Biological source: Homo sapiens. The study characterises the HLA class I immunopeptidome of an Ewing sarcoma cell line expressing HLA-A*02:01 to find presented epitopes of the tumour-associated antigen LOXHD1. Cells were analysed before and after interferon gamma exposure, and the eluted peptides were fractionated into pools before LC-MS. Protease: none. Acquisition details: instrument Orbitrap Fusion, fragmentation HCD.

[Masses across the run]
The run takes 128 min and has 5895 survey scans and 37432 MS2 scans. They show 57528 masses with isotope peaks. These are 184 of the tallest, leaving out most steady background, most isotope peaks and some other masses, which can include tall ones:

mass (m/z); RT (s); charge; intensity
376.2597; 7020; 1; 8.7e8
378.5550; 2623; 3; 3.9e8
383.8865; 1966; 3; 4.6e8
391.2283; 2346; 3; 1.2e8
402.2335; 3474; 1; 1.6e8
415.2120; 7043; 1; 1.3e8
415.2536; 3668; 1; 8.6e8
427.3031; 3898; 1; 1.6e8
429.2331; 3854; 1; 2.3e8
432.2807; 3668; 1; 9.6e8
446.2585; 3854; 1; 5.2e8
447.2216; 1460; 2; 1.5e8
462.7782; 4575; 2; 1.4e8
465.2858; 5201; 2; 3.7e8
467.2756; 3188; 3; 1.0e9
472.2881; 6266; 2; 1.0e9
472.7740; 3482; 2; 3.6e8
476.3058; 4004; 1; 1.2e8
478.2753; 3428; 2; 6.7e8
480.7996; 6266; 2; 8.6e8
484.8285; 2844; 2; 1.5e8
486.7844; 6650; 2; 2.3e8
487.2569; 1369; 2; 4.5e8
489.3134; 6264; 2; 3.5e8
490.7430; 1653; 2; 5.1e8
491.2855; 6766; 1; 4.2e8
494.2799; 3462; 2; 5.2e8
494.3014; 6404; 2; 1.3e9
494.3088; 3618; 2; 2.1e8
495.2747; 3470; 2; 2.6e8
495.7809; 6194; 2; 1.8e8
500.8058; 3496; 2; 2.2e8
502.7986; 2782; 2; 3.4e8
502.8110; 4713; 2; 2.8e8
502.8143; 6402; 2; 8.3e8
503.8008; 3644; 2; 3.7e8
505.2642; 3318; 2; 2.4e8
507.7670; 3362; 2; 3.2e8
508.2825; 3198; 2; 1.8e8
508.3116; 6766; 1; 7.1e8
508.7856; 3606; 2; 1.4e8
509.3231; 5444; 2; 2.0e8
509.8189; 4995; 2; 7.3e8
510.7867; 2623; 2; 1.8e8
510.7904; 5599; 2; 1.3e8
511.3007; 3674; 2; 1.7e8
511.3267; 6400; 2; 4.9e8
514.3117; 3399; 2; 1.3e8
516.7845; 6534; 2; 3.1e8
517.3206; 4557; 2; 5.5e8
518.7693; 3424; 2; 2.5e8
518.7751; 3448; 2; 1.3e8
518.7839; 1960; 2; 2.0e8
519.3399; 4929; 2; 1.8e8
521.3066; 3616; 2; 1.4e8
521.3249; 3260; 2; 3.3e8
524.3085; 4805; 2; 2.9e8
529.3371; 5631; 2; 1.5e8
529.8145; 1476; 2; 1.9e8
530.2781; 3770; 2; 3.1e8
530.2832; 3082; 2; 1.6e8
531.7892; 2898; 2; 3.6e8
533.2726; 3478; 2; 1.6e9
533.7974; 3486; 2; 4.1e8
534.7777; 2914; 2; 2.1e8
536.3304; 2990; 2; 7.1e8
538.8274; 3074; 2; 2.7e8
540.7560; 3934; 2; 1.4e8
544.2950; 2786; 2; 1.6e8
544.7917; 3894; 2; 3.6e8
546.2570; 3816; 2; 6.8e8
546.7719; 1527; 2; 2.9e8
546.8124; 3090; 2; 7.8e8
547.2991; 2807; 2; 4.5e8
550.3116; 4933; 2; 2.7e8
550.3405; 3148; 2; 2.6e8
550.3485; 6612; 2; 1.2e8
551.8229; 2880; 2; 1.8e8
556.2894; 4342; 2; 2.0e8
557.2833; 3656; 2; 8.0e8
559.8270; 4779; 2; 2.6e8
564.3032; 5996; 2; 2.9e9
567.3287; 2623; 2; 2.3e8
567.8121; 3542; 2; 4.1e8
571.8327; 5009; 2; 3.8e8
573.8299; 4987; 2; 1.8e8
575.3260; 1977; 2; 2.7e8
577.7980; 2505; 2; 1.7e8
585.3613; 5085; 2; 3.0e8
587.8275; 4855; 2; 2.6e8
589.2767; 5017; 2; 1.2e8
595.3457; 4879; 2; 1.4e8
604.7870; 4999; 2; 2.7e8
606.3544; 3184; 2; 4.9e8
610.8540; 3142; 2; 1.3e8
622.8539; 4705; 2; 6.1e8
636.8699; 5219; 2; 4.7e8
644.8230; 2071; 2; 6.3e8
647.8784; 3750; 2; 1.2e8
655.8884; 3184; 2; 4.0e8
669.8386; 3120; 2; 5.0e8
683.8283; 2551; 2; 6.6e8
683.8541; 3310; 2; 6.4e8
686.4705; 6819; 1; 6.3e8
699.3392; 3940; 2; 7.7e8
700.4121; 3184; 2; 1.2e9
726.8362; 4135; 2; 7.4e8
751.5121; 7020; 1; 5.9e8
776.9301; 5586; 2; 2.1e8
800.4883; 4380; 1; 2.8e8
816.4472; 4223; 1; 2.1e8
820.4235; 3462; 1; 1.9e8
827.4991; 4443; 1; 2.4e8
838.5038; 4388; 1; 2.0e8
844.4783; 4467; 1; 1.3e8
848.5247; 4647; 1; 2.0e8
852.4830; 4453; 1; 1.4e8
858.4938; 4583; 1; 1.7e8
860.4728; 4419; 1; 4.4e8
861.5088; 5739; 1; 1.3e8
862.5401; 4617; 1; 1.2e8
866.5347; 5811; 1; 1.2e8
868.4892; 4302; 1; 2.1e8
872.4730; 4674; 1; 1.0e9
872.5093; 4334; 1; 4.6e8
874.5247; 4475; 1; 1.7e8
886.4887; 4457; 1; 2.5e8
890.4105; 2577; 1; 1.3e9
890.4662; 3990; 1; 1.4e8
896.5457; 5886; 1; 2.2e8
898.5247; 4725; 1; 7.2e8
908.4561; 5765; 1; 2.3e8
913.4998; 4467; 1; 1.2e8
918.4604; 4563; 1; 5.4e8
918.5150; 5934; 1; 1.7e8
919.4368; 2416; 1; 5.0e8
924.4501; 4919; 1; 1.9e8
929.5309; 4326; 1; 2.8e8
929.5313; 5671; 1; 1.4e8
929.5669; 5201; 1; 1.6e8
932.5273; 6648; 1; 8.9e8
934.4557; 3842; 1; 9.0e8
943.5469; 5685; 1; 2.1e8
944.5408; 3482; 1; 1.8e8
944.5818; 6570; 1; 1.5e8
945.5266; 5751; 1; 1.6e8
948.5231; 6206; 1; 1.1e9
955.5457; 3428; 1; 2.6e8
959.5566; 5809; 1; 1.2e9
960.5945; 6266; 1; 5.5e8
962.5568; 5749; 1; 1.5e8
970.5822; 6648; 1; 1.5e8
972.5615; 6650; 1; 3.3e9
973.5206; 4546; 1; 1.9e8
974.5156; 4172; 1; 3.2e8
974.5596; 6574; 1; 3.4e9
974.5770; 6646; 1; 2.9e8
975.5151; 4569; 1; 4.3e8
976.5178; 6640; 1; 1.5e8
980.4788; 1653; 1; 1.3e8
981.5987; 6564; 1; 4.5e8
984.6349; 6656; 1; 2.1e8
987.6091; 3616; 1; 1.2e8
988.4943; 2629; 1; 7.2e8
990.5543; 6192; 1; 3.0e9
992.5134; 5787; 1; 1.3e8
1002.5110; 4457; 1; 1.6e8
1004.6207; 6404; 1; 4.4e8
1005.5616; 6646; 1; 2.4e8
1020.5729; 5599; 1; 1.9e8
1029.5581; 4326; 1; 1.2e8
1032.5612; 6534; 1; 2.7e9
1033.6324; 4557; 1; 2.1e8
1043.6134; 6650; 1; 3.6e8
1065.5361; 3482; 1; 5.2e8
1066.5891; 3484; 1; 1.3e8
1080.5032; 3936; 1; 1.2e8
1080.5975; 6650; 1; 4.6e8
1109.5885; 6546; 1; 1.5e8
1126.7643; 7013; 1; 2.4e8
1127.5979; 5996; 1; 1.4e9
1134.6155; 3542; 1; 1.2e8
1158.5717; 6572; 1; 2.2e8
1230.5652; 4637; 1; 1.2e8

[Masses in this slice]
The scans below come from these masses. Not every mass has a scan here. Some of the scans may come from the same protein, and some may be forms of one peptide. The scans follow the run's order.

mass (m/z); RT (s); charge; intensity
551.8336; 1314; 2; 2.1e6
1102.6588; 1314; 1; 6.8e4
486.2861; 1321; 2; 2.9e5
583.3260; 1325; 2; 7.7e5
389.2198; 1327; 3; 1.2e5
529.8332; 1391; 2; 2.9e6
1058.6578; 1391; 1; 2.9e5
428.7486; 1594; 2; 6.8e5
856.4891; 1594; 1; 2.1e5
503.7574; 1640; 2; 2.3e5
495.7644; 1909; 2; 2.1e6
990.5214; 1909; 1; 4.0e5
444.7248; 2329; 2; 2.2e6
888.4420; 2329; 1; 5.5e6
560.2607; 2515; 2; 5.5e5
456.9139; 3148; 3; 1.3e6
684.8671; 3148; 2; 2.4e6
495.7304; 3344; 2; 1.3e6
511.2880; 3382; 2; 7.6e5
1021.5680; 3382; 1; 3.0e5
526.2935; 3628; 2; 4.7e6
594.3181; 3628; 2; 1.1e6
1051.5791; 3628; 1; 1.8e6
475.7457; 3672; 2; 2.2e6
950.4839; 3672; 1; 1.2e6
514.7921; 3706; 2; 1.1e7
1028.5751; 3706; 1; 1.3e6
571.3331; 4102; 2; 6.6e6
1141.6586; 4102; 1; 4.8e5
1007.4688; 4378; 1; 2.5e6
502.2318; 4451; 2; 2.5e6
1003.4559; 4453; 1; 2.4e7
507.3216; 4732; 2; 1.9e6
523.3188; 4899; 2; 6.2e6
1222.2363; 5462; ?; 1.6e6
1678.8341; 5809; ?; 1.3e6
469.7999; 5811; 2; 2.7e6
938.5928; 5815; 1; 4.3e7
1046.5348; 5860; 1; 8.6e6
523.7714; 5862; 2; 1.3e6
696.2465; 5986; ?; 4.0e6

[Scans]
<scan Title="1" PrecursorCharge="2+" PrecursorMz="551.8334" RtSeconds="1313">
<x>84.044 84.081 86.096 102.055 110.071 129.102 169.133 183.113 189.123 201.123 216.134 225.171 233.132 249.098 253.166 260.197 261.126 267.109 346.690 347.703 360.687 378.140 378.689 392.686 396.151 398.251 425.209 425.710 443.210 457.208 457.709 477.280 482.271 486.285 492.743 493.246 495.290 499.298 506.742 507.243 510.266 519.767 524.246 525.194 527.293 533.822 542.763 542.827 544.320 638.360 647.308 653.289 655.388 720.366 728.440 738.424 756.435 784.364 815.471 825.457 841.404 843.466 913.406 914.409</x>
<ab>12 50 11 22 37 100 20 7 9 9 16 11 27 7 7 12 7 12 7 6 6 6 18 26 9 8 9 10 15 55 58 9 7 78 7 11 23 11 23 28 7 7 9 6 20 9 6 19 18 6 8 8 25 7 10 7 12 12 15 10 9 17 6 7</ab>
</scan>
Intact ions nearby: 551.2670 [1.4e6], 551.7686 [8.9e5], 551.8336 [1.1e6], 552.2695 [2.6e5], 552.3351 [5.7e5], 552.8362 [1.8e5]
Possible identities:
1. RLQEKTSKL - 0.99
From: Cytoskeleton-associated protein 2 (CKAP2, Q8WWK9)
Marked peaks: 260.197 y2 | 398.251 b3 | 527.293 b4 | 655.388 b5 | 756.435 b6 | 843.466 b7 | 486.285 b8^2 | 253.166 b2-NH3 | 510.266 b4-NH3 | 638.360 b5-NH3 | 738.424 b6-H2O | 825.457 b7-H2O | 477.280 b8-H2O^2 | 499.298 a4 | 728.440 a6 | 815.471 a7 | 542.827 precursor-H2O^2 | 84.044 imm(E-H2O) | 84.081 imm(K-NH3) | 86.096 imm(L/I) | 102.055 imm(E)
Further peaks fit a co-eluting peptide: M(+15.99)LKEEHEVA [z=2] - 189.123 y2 | 261.126 b2 | 647.308 b5 | 784.364 b6 | 841.404 y7 | 913.406 b7

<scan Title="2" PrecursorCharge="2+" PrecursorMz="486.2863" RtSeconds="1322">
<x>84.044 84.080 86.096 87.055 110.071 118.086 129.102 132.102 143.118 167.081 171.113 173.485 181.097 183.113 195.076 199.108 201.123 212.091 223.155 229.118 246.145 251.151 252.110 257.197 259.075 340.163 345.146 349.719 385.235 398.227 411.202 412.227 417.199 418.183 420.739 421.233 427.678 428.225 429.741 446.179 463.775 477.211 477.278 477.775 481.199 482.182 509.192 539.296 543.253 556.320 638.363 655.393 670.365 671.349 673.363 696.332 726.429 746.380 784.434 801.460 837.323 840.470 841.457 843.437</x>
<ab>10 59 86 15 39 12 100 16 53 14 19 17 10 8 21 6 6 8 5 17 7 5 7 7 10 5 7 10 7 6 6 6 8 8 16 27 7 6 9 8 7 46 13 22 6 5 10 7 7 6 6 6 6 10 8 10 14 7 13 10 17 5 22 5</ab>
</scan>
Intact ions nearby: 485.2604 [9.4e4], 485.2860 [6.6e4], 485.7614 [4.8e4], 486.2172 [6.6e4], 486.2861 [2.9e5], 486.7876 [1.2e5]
Possible identities:
1. GLKKGGNANL - 0.98
From: A-kinase anchor protein 13 (AKAP13, Q12802)
Marked peaks: 132.102 y1 | 246.145 y2 | 673.363 y7 | 801.460 y8 | 171.113 b2 | 655.393 b7 | 726.429 b8 | 840.470 b9 | 420.739 b9^2 | 229.118 y2-NH3 | 784.434 y8-NH3 | 638.363 b7-NH3 | 412.227 b9-NH3^2 | 143.118 a2 | 477.278 precursor-H2O^2 | 477.775 precursor-NH3^2 | 84.080 imm(K-NH3) | 86.096 imm(L/I) | 87.055 imm(N)

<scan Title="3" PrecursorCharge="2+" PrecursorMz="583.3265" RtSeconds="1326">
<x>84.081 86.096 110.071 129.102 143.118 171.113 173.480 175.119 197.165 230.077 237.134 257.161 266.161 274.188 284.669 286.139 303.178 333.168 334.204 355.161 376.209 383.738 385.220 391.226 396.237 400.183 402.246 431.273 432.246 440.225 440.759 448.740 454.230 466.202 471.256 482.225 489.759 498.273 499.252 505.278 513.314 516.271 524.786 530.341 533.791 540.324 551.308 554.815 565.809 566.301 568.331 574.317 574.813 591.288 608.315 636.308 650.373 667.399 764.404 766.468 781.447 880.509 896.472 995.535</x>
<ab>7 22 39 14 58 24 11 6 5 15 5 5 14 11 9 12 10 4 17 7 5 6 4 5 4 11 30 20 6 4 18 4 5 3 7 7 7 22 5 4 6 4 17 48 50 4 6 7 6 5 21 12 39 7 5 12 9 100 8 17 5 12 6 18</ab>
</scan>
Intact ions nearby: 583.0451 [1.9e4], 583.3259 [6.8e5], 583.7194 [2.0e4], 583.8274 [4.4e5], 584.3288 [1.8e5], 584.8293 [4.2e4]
Possible identities:
1. GLDNVHKQRV - 0.99
From: Kinesin light chain 1 (KLC1, Q07866)
Marked peaks: 274.188 y2 | 402.246 y3 | 530.341 y4 | 667.399 y5 | 334.204 y5^2 | 766.468 y6 | 383.738 y6^2 | 880.509 y7 | 440.759 y7^2 | 995.535 y8 | 498.273 y8^2 | 554.815 y9^2 | 171.113 b2 | 286.139 b3 | 400.183 b4 | 499.252 b5 | 636.308 b6 | 764.404 b7 | 524.786 b9^2 | 257.161 y2-NH3 | 385.220 y3-NH3 | 513.314 y4-NH3 | 650.373 y5-NH3 | 432.246 y7-NH3^2 | 489.759 y8-NH3^2 | 482.225 b5-NH3 | 516.271 b9-NH3^2 | 143.118 a2 | 471.256 a5 | 608.315 a6 | 574.317 precursor-H2O^2 | 574.813 precursor-NH3^2 | 230.077 internal DN | 237.134 internal VH | 266.161 internal HK | 466.202 internal DNVH | 84.081 imm(K-NH3) | 86.096 imm(L/I) | 110.071 imm(H)

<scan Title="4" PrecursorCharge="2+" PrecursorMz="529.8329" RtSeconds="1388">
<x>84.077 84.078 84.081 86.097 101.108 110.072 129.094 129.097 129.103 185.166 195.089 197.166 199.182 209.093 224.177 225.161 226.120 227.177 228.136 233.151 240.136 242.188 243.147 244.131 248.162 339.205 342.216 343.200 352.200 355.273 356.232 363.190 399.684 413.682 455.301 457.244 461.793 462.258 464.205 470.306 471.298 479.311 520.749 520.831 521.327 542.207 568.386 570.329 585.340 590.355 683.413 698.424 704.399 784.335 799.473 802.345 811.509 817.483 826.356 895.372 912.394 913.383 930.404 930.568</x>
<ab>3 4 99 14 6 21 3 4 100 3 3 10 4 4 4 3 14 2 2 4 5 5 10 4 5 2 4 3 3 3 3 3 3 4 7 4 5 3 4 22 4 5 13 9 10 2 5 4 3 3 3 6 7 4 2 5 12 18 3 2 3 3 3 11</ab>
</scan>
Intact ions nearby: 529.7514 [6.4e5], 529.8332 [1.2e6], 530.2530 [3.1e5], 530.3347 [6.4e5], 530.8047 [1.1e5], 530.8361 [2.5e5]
Possible identities:
1. KLINKVDKT - 0.99
From: Zinc finger protein 711 (ZNF711, Q9Y462)
Marked peaks: 248.162 y2 | 363.190 y3 | 462.258 y4 | 590.355 y5 | 704.399 y6 | 817.483 y7 | 930.568 y8 | 242.188 b2 | 355.273 b3 | 811.509 b7 | 470.306 b8^2 | 799.473 y7-H2O | 224.177 b2-H2O | 225.161 b2-NH3 | 461.793 b8-NH3^2 | 101.108 a1 | 520.831 precursor-H2O^2 | 521.327 precursor-NH3^2 | 342.216 internal NKV | 343.200 internal KVD | 356.232 internal INK | 455.301 internal INKV | 457.244 internal NKVD | 471.298 internal KVDK | 84.081 imm(K-NH3) | 86.097 imm(L/I)

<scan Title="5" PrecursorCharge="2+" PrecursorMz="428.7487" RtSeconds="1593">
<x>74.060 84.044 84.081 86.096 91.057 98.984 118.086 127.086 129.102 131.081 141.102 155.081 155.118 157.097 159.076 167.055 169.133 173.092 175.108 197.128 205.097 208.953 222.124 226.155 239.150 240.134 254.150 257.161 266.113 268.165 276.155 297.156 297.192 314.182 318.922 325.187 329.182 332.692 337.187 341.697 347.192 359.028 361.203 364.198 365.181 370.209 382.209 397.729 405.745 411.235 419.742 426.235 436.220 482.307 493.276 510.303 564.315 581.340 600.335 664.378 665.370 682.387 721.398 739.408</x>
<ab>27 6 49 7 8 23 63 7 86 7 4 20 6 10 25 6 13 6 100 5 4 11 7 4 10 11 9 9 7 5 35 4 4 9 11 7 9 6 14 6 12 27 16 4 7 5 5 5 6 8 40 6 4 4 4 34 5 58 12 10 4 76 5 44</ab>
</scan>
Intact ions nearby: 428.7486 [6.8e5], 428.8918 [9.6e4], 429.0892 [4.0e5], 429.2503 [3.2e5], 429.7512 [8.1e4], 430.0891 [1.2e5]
Possible identities:
1. KQGPVATGV - 0.99
From: Protein TALPID3 (KIAA0586, Q9BVV6)
Marked peaks: 118.086 y1 | 175.108 y2 | 276.155 y3 | 347.192 y4 | 600.335 y7 | 257.161 b2 | 314.182 b3 | 411.235 b4 | 510.303 b5 | 581.340 b6 | 682.387 b7 | 341.697 b7^2 | 739.408 b8 | 370.209 b8^2 | 157.097 y2-H2O | 329.182 y4-H2O | 239.150 b2-H2O | 240.134 b2-NH3 | 297.156 b3-NH3 | 493.276 b5-NH3 | 564.315 b6-NH3 | 664.378 b7-H2O | 332.692 b7-H2O^2 | 721.398 b8-H2O | 361.203 b8-H2O^2 | 482.307 a5 | 419.742 precursor-H2O^2 | 127.086 internal GP-CO | 131.081 internal TG-CO | 155.081 internal GP | 159.076 internal TG | 169.133 internal PV-CO | 173.092 internal AT | 197.128 internal PV | 254.150 internal GPV | 268.165 internal PVA | 325.187 internal GPVA | 382.209 internal QGPV | 426.235 internal PVATG | 74.060 imm(T) | 84.044 imm(Q-NH3) | 84.081 imm(K-NH3)

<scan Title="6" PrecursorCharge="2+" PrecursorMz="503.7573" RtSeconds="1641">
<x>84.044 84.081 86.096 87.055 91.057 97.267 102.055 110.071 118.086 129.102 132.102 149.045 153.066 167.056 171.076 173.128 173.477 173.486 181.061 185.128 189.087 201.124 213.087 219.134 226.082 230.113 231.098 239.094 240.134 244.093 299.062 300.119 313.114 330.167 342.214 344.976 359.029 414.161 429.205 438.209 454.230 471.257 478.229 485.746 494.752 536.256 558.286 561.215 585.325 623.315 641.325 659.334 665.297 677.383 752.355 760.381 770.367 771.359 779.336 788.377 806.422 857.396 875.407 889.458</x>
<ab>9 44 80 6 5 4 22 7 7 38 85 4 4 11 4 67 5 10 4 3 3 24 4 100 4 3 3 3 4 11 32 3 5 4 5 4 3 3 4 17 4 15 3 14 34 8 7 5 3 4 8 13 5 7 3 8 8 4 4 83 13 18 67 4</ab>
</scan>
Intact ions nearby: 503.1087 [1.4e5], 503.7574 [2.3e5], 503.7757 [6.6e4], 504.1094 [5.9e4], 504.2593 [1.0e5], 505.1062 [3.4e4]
Possible identities:
1. KVNESTESL - 0.99
From: A-kinase anchor protein 13 (AKAP13, Q12802)
Marked peaks: 132.102 y1 | 219.134 y2 | 536.256 y5 | 665.297 y6 | 779.336 y7 | 342.214 b3 | 471.257 b4 | 558.286 b5 | 659.334 b6 | 330.167 b6^2 | 788.377 b7 | 875.407 b8 | 438.209 b8^2 | 201.124 y2-H2O | 454.230 b4-NH3 | 641.325 b6-H2O | 770.367 b7-H2O | 771.359 b7-NH3 | 857.396 b8-H2O | 429.205 b8-H2O^2 | 760.381 a7 | 494.752 precursor-H2O^2 | 171.076 internal ST-H2O | 189.087 internal ST | 213.087 internal TE-H2O | 226.082 internal NE-H2O | 231.098 internal TE | 244.093 internal NE | 84.044 imm(E-H2O) | 84.081 imm(K-NH3) | 86.096 imm(L/I) | 87.055 imm(N) | 102.055 imm(E)

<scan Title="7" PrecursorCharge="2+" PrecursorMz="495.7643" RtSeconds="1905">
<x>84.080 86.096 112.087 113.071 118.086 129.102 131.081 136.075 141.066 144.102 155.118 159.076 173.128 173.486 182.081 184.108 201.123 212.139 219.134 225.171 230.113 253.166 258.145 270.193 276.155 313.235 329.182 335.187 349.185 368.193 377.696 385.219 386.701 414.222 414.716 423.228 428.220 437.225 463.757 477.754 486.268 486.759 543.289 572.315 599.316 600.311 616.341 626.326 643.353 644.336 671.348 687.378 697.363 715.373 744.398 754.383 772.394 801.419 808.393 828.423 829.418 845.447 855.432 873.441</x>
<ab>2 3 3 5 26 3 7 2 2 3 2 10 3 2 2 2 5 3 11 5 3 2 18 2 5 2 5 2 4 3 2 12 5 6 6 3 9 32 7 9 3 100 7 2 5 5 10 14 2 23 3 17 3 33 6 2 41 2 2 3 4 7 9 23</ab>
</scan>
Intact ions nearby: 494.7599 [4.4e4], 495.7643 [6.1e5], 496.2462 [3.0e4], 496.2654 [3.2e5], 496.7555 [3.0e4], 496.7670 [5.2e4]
Possible identities:
1. RLDTGTAGTV - 0.99
From: Small ribosomal subunit protein mS38 (AURKAIP1, Q9NWT8)
Marked peaks: 118.086 y1 | 219.134 y2 | 276.155 y3 | 270.193 b2 | 385.219 b3 | 486.268 b4 | 543.289 b5 | 644.336 b6 | 715.373 b7 | 772.394 b8 | 386.701 b8^2 | 873.441 b9 | 437.225 b9^2 | 201.123 y2-H2O | 258.145 y3-H2O | 329.182 y4-H2O | 253.166 b2-NH3 | 368.193 b3-NH3 | 626.326 b6-H2O | 697.363 b7-H2O | 349.185 b7-H2O^2 | 754.383 b8-H2O | 377.696 b8-H2O^2 | 855.432 b9-H2O | 428.220 b9-H2O^2 | 616.341 a6 | 687.378 a7 | 744.398 a8 | 845.447 a9 | 486.759 precursor-H2O^2 | 131.081 internal TG-CO | 141.066 internal TG-H2O | 159.076 internal TG | 230.113 internal GTA | 86.096 imm(L/I) | 112.087 imm(R-NH3)

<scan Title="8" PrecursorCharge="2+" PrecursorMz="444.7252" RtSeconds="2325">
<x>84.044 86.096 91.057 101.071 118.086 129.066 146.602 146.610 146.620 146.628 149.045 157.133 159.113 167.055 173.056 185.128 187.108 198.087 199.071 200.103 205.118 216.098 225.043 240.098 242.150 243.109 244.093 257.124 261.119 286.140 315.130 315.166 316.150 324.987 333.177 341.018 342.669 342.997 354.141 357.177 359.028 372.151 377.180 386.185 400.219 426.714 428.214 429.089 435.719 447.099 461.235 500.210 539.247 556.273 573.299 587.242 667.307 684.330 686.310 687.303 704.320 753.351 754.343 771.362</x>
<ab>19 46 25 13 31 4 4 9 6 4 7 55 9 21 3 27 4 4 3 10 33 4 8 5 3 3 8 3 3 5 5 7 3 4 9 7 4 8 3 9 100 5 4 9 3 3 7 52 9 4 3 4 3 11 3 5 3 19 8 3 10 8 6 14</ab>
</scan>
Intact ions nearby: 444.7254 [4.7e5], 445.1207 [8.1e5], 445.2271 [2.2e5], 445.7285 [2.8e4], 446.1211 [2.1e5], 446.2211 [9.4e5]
Possible identities:
1. ALGDAQQSV - 0.99
From: DnaJ homolog subfamily C member 7 (DNAJC7, Q99615)
Marked peaks: 118.086 y1 | 205.118 y2 | 333.177 y3 | 461.235 y4 | 704.320 y7 | 185.128 b2 | 242.150 b3 | 357.177 b4 | 428.214 b5 | 556.273 b6 | 684.330 b7 | 771.362 b8 | 187.108 y2-H2O | 315.166 y3-H2O | 316.150 y3-NH3 | 686.310 y7-H2O | 539.247 b6-NH3 | 667.307 b7-NH3 | 753.351 b8-H2O | 754.343 b8-NH3 | 157.133 a2 | 400.219 a5 | 435.719 precursor-H2O^2 | 173.056 internal GD | 198.087 internal QS-H2O | 200.103 internal AQ | 216.098 internal QS | 244.093 internal GDA | 257.124 internal QQ | 286.140 internal LGD | 315.130 internal DAQ | 372.151 internal GDAQ | 84.044 imm(Q-NH3) | 86.096 imm(L/I) | 101.071 imm(Q)

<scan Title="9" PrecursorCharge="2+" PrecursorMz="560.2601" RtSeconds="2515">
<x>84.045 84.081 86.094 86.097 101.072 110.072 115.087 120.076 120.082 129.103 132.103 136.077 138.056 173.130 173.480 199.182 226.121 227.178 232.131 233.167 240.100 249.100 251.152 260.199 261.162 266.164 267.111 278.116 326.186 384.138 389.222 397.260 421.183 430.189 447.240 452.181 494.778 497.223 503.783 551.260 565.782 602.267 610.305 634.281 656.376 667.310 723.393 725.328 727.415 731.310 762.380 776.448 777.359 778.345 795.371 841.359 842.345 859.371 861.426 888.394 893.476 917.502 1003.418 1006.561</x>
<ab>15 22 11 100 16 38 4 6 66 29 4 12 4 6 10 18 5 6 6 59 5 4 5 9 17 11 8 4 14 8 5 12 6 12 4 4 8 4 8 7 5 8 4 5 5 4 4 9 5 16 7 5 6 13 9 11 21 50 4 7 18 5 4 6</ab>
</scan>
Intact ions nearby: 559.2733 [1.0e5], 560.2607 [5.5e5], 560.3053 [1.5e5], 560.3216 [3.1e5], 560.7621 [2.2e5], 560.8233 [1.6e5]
Possible identities:
1. FIQEM(+15.99)EHGI - 0.99
From: Antigen peptide transporter 2 (TAP2, Q03519)
Marked peaks: 132.103 y1 | 326.186 y3 | 602.267 y5 | 731.310 y6 | 859.371 y7 | 430.189 y7^2 | 261.162 b2 | 389.222 b3 | 667.310 y6-CH4SO | 795.371 y7-CH4SO | 841.359 y7-H2O | 842.345 y7-NH3 | 421.183 y7-H2O^2 | 233.167 a2 | 551.260 precursor-H2O^2 | 249.100 internal EH-H2O | 267.111 internal EH | 84.045 imm(E-H2O) | 86.097 imm(L/I) | 101.072 imm(Q) | 110.072 imm(H) | 120.082 imm(F)

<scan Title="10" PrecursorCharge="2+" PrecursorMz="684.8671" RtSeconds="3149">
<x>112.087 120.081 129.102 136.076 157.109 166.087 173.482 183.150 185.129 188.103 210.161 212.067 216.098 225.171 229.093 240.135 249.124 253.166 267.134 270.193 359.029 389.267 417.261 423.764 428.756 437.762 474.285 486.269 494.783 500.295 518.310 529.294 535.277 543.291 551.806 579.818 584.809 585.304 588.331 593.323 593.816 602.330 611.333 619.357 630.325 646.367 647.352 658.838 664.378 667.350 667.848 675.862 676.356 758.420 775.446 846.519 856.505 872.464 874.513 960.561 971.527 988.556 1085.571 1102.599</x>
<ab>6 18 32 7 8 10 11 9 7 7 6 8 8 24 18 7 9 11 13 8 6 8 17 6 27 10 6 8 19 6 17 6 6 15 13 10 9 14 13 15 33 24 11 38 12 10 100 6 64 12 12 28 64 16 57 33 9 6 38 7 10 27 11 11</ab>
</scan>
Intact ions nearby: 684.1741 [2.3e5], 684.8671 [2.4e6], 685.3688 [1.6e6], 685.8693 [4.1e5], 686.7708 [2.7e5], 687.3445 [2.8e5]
Possible identities:
1. RLFTEKVNNTF - 0.99
From: Cytoskeleton-associated protein 2 (CKAP2, Q8WWK9)
Marked peaks: 166.087 y1 | 267.134 y2 | 270.193 b2 | 417.261 b3 | 518.310 b4 | 647.352 b5 | 775.446 b6 | 874.513 b7 | 437.762 b7^2 | 988.556 b8 | 494.783 b8^2 | 1102.599 b9 | 551.806 b9^2 | 602.330 b10^2 | 249.124 y2-H2O | 253.166 b2-NH3 | 500.295 b4-H2O | 630.325 b5-NH3 | 758.420 b6-NH3 | 856.505 b7-H2O | 428.756 b7-H2O^2 | 971.527 b8-NH3 | 486.269 b8-NH3^2 | 1085.571 b9-NH3 | 543.291 b9-NH3^2 | 593.323 b10-H2O^2 | 593.816 b10-NH3^2 | 389.267 a3 | 619.357 a5 | 846.519 a7 | 960.561 a8 | 675.862 precursor-H2O^2 | 676.356 precursor-NH3^2 | 188.103 internal NT-CO | 216.098 internal NT | 229.093 internal NN | 112.087 imm(R-NH3) | 120.081 imm(F)

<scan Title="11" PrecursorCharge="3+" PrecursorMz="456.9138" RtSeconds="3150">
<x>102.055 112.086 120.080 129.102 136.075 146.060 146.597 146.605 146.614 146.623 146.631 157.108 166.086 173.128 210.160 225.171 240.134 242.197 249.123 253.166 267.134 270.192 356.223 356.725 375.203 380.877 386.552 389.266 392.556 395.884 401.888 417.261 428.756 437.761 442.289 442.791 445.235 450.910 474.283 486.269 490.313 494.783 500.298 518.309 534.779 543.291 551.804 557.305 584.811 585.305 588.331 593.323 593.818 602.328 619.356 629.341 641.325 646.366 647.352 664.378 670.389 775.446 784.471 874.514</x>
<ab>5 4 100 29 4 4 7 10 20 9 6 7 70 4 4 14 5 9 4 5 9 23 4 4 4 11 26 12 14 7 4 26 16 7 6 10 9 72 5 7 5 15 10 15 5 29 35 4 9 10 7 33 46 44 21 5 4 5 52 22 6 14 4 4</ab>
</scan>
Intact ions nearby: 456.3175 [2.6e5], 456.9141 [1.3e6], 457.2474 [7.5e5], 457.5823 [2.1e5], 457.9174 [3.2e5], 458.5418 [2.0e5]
The same neutral mass as scan 10, at another charge and at about the same time. Shared peaks include that scan's b6, b7, b7^2, b8^2, b9^2, b10^2, y1 and y2.
Possible identities:
1. RLFTEKVNNTF - 0.99
From: Cytoskeleton-associated protein 2 (CKAP2, Q8WWK9)
Marked peaks: 166.086 y1 | 267.134 y2 | 270.192 b2 | 417.261 b3 | 518.309 b4 | 647.352 b5 | 775.446 b6 | 874.514 b7 | 437.761 b7^2 | 494.783 b8^2 | 551.804 b9^2 | 602.328 b10^2 | 249.123 y2-H2O | 253.166 b2-NH3 | 500.298 b4-H2O | 629.341 b5-H2O | 428.756 b7-H2O^2 | 486.269 b8-NH3^2 | 543.291 b9-NH3^2 | 593.323 b10-H2O^2 | 593.818 b10-NH3^2 | 242.197 a2 | 389.266 a3 | 490.313 a4 | 619.356 a5 | 450.910 precursor-H2O^3 | 102.055 imm(E) | 112.086 imm(R-NH3) | 120.080 imm(F)

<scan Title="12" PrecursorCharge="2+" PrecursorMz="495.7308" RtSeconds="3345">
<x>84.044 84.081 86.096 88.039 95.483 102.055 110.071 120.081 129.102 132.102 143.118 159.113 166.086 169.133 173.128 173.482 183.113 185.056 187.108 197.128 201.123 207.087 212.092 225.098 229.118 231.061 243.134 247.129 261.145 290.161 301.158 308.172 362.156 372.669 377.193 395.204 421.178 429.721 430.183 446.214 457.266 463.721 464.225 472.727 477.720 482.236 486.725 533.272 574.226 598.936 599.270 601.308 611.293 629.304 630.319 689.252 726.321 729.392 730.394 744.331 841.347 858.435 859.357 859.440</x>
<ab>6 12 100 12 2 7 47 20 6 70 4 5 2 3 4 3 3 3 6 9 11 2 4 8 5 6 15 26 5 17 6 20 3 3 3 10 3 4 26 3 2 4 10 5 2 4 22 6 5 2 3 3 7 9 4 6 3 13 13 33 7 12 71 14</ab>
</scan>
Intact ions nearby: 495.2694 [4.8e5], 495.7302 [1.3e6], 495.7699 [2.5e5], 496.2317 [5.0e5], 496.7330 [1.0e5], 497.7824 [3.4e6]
Possible identities:
1. GLHSSFDDL - 0.99
From: Microcephalin (MCPH1, Q8NEM0)
Marked peaks: 132.102 y1 | 247.129 y2 | 362.156 y3 | 308.172 b3 | 395.204 b4 | 482.236 b5 | 629.304 b6 | 744.331 b7 | 372.669 b7^2 | 859.357 b8 | 430.183 b8^2 | 229.118 y2-H2O | 290.161 b3-H2O | 377.193 b4-H2O | 464.225 b5-H2O | 611.293 b6-H2O | 726.321 b7-H2O | 841.347 b8-H2O | 421.178 b8-H2O^2 | 143.118 a2 | 601.308 a6 | 486.725 precursor-H2O^2 | 207.087 internal HS-H2O | 225.098 internal HS | 231.061 internal DD | 86.096 imm(L/I) | 88.039 imm(D) | 110.071 imm(H) | 120.081 imm(F)

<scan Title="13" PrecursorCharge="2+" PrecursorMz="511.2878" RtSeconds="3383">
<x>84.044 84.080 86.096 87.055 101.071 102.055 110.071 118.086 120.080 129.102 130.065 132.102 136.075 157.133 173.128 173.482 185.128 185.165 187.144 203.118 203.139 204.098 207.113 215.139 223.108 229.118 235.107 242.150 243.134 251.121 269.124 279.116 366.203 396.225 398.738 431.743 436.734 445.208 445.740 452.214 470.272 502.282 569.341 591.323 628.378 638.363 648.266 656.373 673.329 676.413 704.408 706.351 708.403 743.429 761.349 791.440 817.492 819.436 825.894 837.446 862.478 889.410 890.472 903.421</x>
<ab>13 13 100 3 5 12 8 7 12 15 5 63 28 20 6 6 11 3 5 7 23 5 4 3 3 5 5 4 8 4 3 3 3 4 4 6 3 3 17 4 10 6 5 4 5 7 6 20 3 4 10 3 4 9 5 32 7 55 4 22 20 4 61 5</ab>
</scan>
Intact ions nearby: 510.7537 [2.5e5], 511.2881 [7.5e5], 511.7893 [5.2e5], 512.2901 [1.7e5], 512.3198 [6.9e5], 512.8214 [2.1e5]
Possible identities:
1. ALERVSYAL - 0.99
From: Protein sel-1 homolog 1 (SEL1L, Q9UBV2)
Marked peaks: 132.102 y1 | 203.139 y2 | 366.203 y3 | 708.403 y6 | 837.446 y7 | 185.128 b2 | 470.272 b4 | 569.341 b5 | 656.373 b6 | 819.436 b7 | 890.472 b8 | 445.740 b8^2 | 638.363 b6-H2O | 436.734 b8-H2O^2 | 157.133 a2 | 628.378 a6 | 791.440 a7 | 862.478 a8 | 502.282 precursor-H2O^2 | 207.113 internal YA-CO | 215.139 internal LE-CO | 235.107 internal YA | 243.134 internal LE | 84.044 imm(E-H2O) | 86.096 imm(L/I) | 102.055 imm(E) | 136.075 imm(Y)

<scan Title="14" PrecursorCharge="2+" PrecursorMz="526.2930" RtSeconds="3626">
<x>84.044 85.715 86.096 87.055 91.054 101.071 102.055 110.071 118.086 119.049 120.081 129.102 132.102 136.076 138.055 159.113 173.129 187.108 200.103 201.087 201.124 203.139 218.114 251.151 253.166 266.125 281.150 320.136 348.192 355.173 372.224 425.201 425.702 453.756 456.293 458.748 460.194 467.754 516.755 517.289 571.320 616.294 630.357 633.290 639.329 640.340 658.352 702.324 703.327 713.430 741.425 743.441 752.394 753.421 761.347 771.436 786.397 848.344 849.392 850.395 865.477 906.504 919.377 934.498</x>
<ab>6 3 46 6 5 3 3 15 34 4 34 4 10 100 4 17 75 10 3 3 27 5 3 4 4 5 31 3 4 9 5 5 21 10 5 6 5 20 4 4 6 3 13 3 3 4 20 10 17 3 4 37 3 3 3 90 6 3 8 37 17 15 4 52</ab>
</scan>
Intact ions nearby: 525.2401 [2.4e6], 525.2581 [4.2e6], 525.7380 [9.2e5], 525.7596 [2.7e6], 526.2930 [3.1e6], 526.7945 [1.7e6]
Possible identities:
1. SVIRDSLYV - 0.99
From: Profilin-2 (PFN2, P35080)
Marked peaks: 118.086 y1 | 281.150 y2 | 752.394 y6 | 865.477 y7 | 187.108 b2 | 456.293 b4 | 571.320 b5 | 658.352 b6 | 771.436 b7 | 934.498 b8 | 467.754 b8^2 | 640.340 b6-H2O | 753.421 b7-H2O | 458.748 b8-H2O^2 | 159.113 a2 | 630.357 a6 | 743.441 a7 | 906.504 a8 | 517.289 precursor-H2O^2 | 86.096 imm(L/I) | 136.076 imm(Y)
Further peaks fit a co-eluting peptide: SLFSM(+15.99)LHQA [z=2] - 201.124 b2 | 218.114 y2 | 348.192 b3 | 355.173 y3 | 702.324 y6 | 849.392 y7

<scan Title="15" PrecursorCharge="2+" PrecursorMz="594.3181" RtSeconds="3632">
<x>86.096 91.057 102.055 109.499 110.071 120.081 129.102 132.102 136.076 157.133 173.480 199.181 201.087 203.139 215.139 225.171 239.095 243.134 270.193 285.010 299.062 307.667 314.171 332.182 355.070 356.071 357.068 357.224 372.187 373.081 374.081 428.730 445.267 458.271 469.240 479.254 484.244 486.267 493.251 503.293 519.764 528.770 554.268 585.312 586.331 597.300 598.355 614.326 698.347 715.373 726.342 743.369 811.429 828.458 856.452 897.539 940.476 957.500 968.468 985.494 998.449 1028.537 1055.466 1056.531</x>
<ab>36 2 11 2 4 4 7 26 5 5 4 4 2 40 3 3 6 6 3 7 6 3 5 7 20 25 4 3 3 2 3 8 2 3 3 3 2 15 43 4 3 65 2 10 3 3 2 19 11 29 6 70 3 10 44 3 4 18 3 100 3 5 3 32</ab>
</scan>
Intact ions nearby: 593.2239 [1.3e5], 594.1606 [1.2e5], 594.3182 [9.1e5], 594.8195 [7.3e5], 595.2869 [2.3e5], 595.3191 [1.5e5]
Possible identities:
1. RLSEQELEAL - 0.99
From: RNA-binding protein 5 (RBM5, P52756)
Marked peaks: 132.102 y1 | 203.139 y2 | 332.182 y3 | 445.267 y4 | 270.193 b2 | 357.224 b3 | 486.267 b4 | 614.326 b5 | 307.667 b5^2 | 743.369 b6 | 372.187 b6^2 | 856.452 b7 | 428.730 b7^2 | 985.494 b8 | 493.251 b8^2 | 1056.531 b9 | 528.770 b9^2 | 314.171 y3-H2O | 469.240 b4-NH3 | 597.300 b5-NH3 | 726.342 b6-NH3 | 968.468 b8-NH3 | 484.244 b8-H2O^2 | 519.764 b9-H2O^2 | 458.271 a4 | 586.331 a5 | 715.373 a6 | 828.458 a7 | 957.500 a8 | 1028.537 a9 | 585.312 precursor-H2O^2 | 201.087 internal EA | 215.139 internal EL-CO | 243.134 internal EL | 86.096 imm(L/I) | 102.055 imm(E)

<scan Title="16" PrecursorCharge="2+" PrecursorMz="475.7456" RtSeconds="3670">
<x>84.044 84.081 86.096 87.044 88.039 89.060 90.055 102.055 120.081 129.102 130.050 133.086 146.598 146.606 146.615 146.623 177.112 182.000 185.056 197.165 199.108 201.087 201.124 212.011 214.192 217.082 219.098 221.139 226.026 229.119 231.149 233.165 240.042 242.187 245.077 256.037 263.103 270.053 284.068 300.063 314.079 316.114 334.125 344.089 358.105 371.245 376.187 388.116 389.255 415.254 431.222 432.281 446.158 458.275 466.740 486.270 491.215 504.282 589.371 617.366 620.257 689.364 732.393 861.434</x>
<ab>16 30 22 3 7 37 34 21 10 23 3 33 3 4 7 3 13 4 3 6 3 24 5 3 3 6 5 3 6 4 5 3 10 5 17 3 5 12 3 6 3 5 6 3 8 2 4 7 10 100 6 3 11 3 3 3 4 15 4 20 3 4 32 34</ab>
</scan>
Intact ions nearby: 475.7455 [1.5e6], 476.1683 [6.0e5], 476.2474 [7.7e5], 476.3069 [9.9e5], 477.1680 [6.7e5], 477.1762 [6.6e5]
Possible identities:
1. KIFDIDEA - 0.99
From: Eukaryotic translation initiation factor 2 subunit 2 (EIF2S2, P20042)
Marked peaks: 90.055 y1 | 219.098 y2 | 334.125 y3 | 242.187 b2 | 389.255 b3 | 504.282 b4 | 617.366 b5 | 732.393 b6 | 861.434 b7 | 431.222 b7^2 | 201.087 y2-H2O | 316.114 y3-H2O | 371.245 b3-H2O | 486.270 b4-H2O | 214.192 a2 | 589.371 a5 | 466.740 precursor-H2O^2 | 376.187 internal IFD | 491.215 internal FDID | 84.044 imm(E-H2O) | 84.081 imm(K-NH3) | 86.096 imm(L/I) | 88.039 imm(D) | 102.055 imm(E) | 120.081 imm(F)

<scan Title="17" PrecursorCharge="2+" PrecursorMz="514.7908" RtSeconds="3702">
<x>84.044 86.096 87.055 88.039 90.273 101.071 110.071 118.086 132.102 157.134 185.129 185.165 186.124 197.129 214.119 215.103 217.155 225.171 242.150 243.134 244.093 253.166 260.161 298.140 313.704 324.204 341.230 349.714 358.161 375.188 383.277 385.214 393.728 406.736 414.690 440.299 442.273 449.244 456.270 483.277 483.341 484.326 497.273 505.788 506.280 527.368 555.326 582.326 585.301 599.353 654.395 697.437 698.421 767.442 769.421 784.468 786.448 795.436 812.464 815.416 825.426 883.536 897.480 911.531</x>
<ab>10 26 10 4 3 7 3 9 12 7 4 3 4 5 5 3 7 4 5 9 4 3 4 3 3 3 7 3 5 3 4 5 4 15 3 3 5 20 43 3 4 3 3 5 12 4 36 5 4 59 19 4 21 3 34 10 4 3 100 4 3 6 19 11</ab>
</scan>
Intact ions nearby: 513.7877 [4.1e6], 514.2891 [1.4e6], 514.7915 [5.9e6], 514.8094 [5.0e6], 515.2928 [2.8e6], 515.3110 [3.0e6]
Possible identities:
1. ALRVDVDQL - 0.99
From: Centromere protein X (CENPX, A8MT69)
Marked peaks: 132.102 y1 | 260.161 y2 | 375.188 y3 | 185.129 b2 | 341.230 b3 | 440.299 b4 | 555.326 b5 | 654.395 b6 | 769.421 b7 | 385.214 b7^2 | 897.480 b8 | 449.244 b8^2 | 242.150 y2-H2O | 243.134 y2-NH3 | 358.161 y3-NH3 | 324.204 b3-NH3 | 157.134 a2 | 505.788 precursor-H2O^2 | 506.280 precursor-NH3^2 | 84.044 imm(Q-NH3) | 86.096 imm(L/I) | 88.039 imm(D) | 101.071 imm(Q)
Further peaks fit a co-eluting peptide: RILTDVNVV [z=2] - 118.086 y1 | 217.155 y2 | 383.277 b3 | 484.326 b4 | 599.353 b5 | 698.421 b6 | 812.464 b7 | 911.531 b8

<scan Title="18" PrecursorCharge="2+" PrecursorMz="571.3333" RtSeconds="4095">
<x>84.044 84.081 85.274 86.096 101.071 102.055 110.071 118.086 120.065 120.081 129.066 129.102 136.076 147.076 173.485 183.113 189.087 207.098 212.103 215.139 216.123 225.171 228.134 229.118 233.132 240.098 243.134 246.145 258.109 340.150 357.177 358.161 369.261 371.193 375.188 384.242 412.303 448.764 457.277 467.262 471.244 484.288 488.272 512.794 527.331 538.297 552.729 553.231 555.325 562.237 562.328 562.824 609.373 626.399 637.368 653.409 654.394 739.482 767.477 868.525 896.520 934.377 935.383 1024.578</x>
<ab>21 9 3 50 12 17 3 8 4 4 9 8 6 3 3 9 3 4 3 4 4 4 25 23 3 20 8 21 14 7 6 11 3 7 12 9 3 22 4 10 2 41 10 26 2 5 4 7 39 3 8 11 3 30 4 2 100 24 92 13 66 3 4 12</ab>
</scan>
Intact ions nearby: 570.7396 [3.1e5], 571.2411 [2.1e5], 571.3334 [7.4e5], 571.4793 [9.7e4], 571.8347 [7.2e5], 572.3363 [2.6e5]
Possible identities:
1. RIVDAVIEQV - 0.99
From: A-kinase anchor protein 13 (AKAP13, Q12802)
Marked peaks: 118.086 y1 | 246.145 y2 | 375.188 y3 | 488.272 y4 | 369.261 b3 | 484.288 b4 | 555.325 b5 | 654.394 b6 | 767.477 b7 | 384.242 b7^2 | 896.520 b8 | 448.764 b8^2 | 1024.578 b9 | 512.794 b9^2 | 228.134 y2-H2O | 229.118 y2-NH3 | 357.177 y3-H2O | 358.161 y3-NH3 | 471.244 y4-NH3 | 467.262 b4-NH3 | 538.297 b5-NH3 | 637.368 b6-NH3 | 527.331 a5 | 626.399 a6 | 739.482 a7 | 868.525 a8 | 562.328 precursor-H2O^2 | 562.824 precursor-NH3^2 | 215.139 internal IE-CO | 240.098 internal EQ-H2O | 243.134 internal IE | 258.109 internal EQ | 371.193 internal IEQ | 84.044 imm(E-H2O) | 86.096 imm(L/I) | 101.071 imm(Q) | 102.055 imm(E)

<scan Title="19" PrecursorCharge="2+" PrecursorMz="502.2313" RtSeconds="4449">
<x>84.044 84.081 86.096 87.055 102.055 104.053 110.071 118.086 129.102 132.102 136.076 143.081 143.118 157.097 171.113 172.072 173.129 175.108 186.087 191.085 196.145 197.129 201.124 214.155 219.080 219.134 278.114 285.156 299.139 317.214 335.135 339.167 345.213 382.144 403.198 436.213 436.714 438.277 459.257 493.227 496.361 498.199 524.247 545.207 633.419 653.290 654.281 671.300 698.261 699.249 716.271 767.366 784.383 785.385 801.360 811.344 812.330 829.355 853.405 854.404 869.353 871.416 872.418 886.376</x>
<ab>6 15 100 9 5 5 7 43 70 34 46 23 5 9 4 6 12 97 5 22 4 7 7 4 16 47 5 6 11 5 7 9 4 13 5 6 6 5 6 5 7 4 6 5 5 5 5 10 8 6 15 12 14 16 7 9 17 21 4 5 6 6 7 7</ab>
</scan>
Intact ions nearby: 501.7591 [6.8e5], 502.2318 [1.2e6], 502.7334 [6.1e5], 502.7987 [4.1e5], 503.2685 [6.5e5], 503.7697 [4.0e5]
Possible identities:
1. SMYYNGIGV - 0.99
From: Protein sel-1 homolog 1 (SEL1L, Q9UBV2)
Marked peaks: 118.086 y1 | 175.108 y2 | 345.213 y4 | 459.257 y5 | 785.385 y7 | 219.080 b2 | 382.144 b3 | 545.207 b4 | 716.271 b6 | 829.355 b7 | 886.376 b8 | 157.097 y2-H2O | 698.261 b6-H2O | 699.249 b6-NH3 | 811.344 b7-H2O | 812.330 b7-NH3 | 869.353 b8-NH3 | 191.085 a2 | 801.360 a7 | 493.227 precursor-H2O^2 | 143.118 internal GI-CO | 171.113 internal GI | 172.072 internal NG | 278.114 internal YN | 285.156 internal NGI | 335.135 internal YNG | 498.199 internal YYNG | 86.096 imm(L/I) | 87.055 imm(N) | 104.053 imm(M) | 136.076 imm(Y)

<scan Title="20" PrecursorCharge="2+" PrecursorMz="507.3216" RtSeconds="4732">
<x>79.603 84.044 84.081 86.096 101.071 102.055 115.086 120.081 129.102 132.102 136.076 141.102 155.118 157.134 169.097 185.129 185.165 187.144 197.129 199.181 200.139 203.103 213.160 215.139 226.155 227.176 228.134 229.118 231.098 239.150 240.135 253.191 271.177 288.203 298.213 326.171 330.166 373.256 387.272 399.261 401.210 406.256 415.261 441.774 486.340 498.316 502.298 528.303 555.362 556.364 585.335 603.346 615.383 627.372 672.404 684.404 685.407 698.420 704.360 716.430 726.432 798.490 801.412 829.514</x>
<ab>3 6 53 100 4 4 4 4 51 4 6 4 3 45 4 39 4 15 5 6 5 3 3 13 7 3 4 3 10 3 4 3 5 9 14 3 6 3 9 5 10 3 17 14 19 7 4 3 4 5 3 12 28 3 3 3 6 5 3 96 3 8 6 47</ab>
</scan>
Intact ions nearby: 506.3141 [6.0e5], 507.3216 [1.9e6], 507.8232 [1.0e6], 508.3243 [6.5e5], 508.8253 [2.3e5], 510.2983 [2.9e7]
Possible identities:
1. ALITEVVRL - 0.99
From: C2 domain-containing protein 3 (C2CD3, Q4AC94)
Marked peaks: 132.102 y1 | 288.203 y2 | 387.272 y3 | 486.340 y4 | 615.383 y5 | 716.430 y6 | 829.514 y7 | 415.261 y7^2 | 185.129 b2 | 298.213 b3 | 399.261 b4 | 528.303 b5 | 627.372 b6 | 441.774 b8^2 | 271.177 y2-NH3 | 698.420 y6-H2O | 406.256 y7-H2O^2 | 157.134 a2 | 498.316 precursor-H2O^2 | 187.144 internal IT-CO | 197.129 internal IT-H2O | 199.181 internal LI-CO | 203.103 internal TE-CO | 215.139 internal IT | 227.176 internal LI | 229.118 internal EV | 231.098 internal TE | 330.166 internal TEV | 84.044 imm(E-H2O) | 86.096 imm(L/I) | 102.055 imm(E)

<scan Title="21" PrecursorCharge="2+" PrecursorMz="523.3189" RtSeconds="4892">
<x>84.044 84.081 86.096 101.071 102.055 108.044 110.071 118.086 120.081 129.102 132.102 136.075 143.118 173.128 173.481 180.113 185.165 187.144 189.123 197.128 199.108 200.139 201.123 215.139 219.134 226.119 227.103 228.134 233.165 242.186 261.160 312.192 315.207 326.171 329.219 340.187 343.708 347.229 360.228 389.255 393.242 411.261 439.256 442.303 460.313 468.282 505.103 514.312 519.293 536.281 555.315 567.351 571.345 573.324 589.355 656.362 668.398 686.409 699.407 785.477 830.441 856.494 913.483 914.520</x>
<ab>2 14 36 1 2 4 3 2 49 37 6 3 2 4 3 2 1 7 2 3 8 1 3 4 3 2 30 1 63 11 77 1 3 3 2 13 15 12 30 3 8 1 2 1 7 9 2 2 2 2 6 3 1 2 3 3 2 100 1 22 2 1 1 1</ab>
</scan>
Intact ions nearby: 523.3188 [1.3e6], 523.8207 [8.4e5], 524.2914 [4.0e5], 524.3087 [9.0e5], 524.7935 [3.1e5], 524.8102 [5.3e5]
Possible identities:
1. FLVPEIKSL - 0.99
From: Calmodulin-regulated spectrin-associated protein 3 (CAMSAP3, Q9P1Y5)
Marked peaks: 132.102 y1 | 219.134 y2 | 347.229 y3 | 460.313 y4 | 589.355 y5 | 686.409 y6 | 343.708 y6^2 | 785.477 y7 | 393.242 y7^2 | 261.160 b2 | 360.228 b3 | 699.407 b6 | 201.123 y2-H2O | 329.219 y3-H2O | 442.303 y4-H2O | 571.345 y5-H2O | 668.398 y6-H2O | 233.165 a2 | 514.312 precursor-H2O^2 | 197.128 internal VP | 199.108 internal PE-CO | 227.103 internal PE | 242.186 internal IK | 326.171 internal VPE | 340.187 internal PEI | 439.256 internal LVPE | 468.282 internal PEIK | 555.315 internal PEIKS | 84.044 imm(E-H2O) | 84.081 imm(K-NH3) | 86.096 imm(L/I) | 102.055 imm(E) | 120.081 imm(F)

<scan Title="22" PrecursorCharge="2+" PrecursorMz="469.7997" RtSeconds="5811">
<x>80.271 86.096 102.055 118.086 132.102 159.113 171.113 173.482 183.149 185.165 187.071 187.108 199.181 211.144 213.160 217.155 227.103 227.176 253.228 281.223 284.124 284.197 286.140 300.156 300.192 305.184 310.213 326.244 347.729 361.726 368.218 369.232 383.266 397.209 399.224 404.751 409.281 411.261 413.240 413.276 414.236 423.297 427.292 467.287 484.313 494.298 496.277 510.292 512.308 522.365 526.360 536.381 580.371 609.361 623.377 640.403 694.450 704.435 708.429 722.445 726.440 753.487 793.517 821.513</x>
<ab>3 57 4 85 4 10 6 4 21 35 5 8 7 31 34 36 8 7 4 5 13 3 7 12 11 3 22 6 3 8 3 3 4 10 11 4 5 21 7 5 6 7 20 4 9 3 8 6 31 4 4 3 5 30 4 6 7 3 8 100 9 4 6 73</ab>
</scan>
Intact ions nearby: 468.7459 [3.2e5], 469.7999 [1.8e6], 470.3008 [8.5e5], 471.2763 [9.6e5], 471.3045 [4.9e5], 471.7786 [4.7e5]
Possible identities:
1. VLLGEPLVV - 0.99
From: Protein DENND6A (DENND6A, Q8IWF6)
Marked peaks: 118.086 y1 | 217.155 y2 | 427.292 y4 | 726.440 y7 | 213.160 b2 | 326.244 b3 | 383.266 b4 | 512.308 b5 | 609.361 b6 | 722.445 b7 | 821.513 b8 | 409.281 y4-H2O | 708.429 y7-H2O | 494.298 b5-H2O | 704.435 b7-H2O | 185.165 a2 | 484.313 a5 | 694.450 a7 | 793.517 a8 | 171.113 internal LG | 183.149 internal PL-CO | 187.071 internal GE | 199.181 internal LL-CO | 211.144 internal PL | 227.103 internal EP | 227.176 internal LL | 284.124 internal GEP | 284.197 internal LLG | 300.156 internal LGE | 310.213 internal PLV | 397.209 internal LGEP | 413.240 internal LLGE | 86.096 imm(L/I) | 102.055 imm(E)

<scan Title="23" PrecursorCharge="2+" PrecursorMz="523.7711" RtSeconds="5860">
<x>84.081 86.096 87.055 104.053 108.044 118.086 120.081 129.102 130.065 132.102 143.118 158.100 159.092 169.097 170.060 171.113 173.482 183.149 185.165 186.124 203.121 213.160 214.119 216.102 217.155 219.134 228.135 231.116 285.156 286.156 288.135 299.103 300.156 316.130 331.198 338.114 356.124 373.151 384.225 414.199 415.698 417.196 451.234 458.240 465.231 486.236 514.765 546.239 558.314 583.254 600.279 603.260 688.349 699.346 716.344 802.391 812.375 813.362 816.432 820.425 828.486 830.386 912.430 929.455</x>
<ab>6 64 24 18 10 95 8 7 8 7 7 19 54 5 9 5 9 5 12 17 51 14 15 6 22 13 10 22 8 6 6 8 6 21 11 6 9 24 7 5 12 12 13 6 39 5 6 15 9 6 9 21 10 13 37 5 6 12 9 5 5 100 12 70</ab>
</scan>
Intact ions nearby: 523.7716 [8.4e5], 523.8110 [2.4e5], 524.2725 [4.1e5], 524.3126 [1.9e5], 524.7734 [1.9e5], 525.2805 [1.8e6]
Possible identities:
1. MVWEGLNVV - 0.99
From: Nucleoside diphosphate kinase B (NME2, P22392) (or a close relative)
Marked peaks: 118.086 y1 | 217.155 y2 | 331.198 y3 | 816.432 y7 | 231.116 b2 | 417.196 b3 | 546.239 b4 | 603.260 b5 | 716.344 b6 | 830.386 b7 | 929.455 b8 | 812.375 b7-H2O | 813.362 b7-NH3 | 912.430 b8-NH3 | 203.121 a2 | 688.349 a6 | 802.391 a7 | 514.765 precursor-H2O^2 | 143.118 internal GL-CO | 171.113 internal GL | 186.124 internal NV-CO | 214.119 internal NV | 228.135 internal LN | 285.156 internal GLN | 286.156 internal VW | 288.135 internal WE-CO | 300.156 internal EGL | 316.130 internal WE | 373.151 internal WEG | 384.225 internal GLNV | 414.199 internal EGLN | 486.236 internal WEGL | 86.096 imm(L/I) | 87.055 imm(N) | 104.053 imm(M) | 159.092 imm(W)

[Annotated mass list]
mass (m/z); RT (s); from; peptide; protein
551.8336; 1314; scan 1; RLQEKTSKL; CKAP2
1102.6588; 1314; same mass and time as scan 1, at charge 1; RLQEKTSKL; CKAP2
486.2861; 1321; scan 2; GLKKGGNANL; AKAP13
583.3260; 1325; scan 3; GLDNVHKQRV; KLC1
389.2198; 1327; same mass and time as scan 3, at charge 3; GLDNVHKQRV; KLC1
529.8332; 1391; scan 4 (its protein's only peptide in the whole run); KLINKVDKT; ZNF711 (rests on one peptide)
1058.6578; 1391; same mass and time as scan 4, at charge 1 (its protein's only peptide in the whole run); KLINKVDKT; ZNF711 (rests on one peptide)
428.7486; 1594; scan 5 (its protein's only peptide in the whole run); KQGPVATGV; KIAA0586 (rests on one peptide)
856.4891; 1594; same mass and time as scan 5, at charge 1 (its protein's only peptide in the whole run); KQGPVATGV; KIAA0586 (rests on one peptide)
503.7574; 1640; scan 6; KVNESTESL; AKAP13
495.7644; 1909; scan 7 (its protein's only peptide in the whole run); RLDTGTAGTV; AURKAIP1 (rests on one peptide)
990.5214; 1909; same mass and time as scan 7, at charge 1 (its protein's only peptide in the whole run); RLDTGTAGTV; AURKAIP1 (rests on one peptide)
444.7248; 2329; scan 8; ALGDAQQSV; DNAJC7
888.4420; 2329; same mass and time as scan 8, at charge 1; ALGDAQQSV; DNAJC7
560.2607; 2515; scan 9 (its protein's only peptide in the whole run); FIQEM(+15.99)EHGI; TAP2 (rests on one peptide)
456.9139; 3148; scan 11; RLFTEKVNNTF; CKAP2
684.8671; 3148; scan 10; RLFTEKVNNTF; CKAP2
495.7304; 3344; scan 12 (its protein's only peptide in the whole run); GLHSSFDDL; MCPH1 (rests on one peptide)
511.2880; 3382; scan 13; ALERVSYAL; SEL1L
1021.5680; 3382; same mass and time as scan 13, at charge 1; ALERVSYAL; SEL1L
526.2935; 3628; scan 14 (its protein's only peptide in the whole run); SVIRDSLYV; PFN2 (rests on one peptide)
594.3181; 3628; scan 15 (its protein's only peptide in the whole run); RLSEQELEAL; RBM5 (rests on one peptide)
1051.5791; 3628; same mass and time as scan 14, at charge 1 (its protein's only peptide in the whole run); SVIRDSLYV; PFN2 (rests on one peptide)
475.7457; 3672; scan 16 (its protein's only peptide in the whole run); KIFDIDEA; EIF2S2 (rests on one peptide)
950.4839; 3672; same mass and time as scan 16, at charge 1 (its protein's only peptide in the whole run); KIFDIDEA; EIF2S2 (rests on one peptide)
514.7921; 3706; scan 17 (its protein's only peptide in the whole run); ALRVDVDQL; CENPX (rests on one peptide)
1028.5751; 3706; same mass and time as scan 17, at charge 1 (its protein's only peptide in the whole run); ALRVDVDQL; CENPX (rests on one peptide)
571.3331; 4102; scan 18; RIVDAVIEQV; AKAP13
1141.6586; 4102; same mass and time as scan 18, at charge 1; RIVDAVIEQV; AKAP13
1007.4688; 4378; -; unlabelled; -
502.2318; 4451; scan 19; SMYYNGIGV; SEL1L
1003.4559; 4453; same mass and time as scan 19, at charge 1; SMYYNGIGV; SEL1L
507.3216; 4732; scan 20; ALITEVVRL; C2CD3
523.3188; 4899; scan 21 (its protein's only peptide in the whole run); FLVPEIKSL; CAMSAP3 (rests on one peptide)
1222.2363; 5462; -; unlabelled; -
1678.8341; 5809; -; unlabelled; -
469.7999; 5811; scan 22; VLLGEPLVV; DENND6A
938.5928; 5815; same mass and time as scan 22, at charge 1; VLLGEPLVV; DENND6A
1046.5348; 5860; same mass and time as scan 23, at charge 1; MVWEGLNVV; NME2 (or a close relative)
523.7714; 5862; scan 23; MVWEGLNVV; NME2 (or a close relative)
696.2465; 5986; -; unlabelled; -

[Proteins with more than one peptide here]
- Scans 1, 10 and 11: 2 peptides of Cytoskeleton-associated protein 2 (CKAP2, Q8WWK9). These scans cover residues 417-427 and 630-638 of its 683 residues.
- Scans 2, 6 and 18: 3 peptides of A-kinase anchor protein 13 (AKAP13, Q12802). These scans cover residues 1254-1263, 1938-1946 and 2501-2510 of its 2813 residues.
- Scans 13 and 19: 2 peptides of Protein sel-1 homolog 1 (SEL1L, Q9UBV2). These scans cover residues 221-229 and 491-499 of its 794 residues.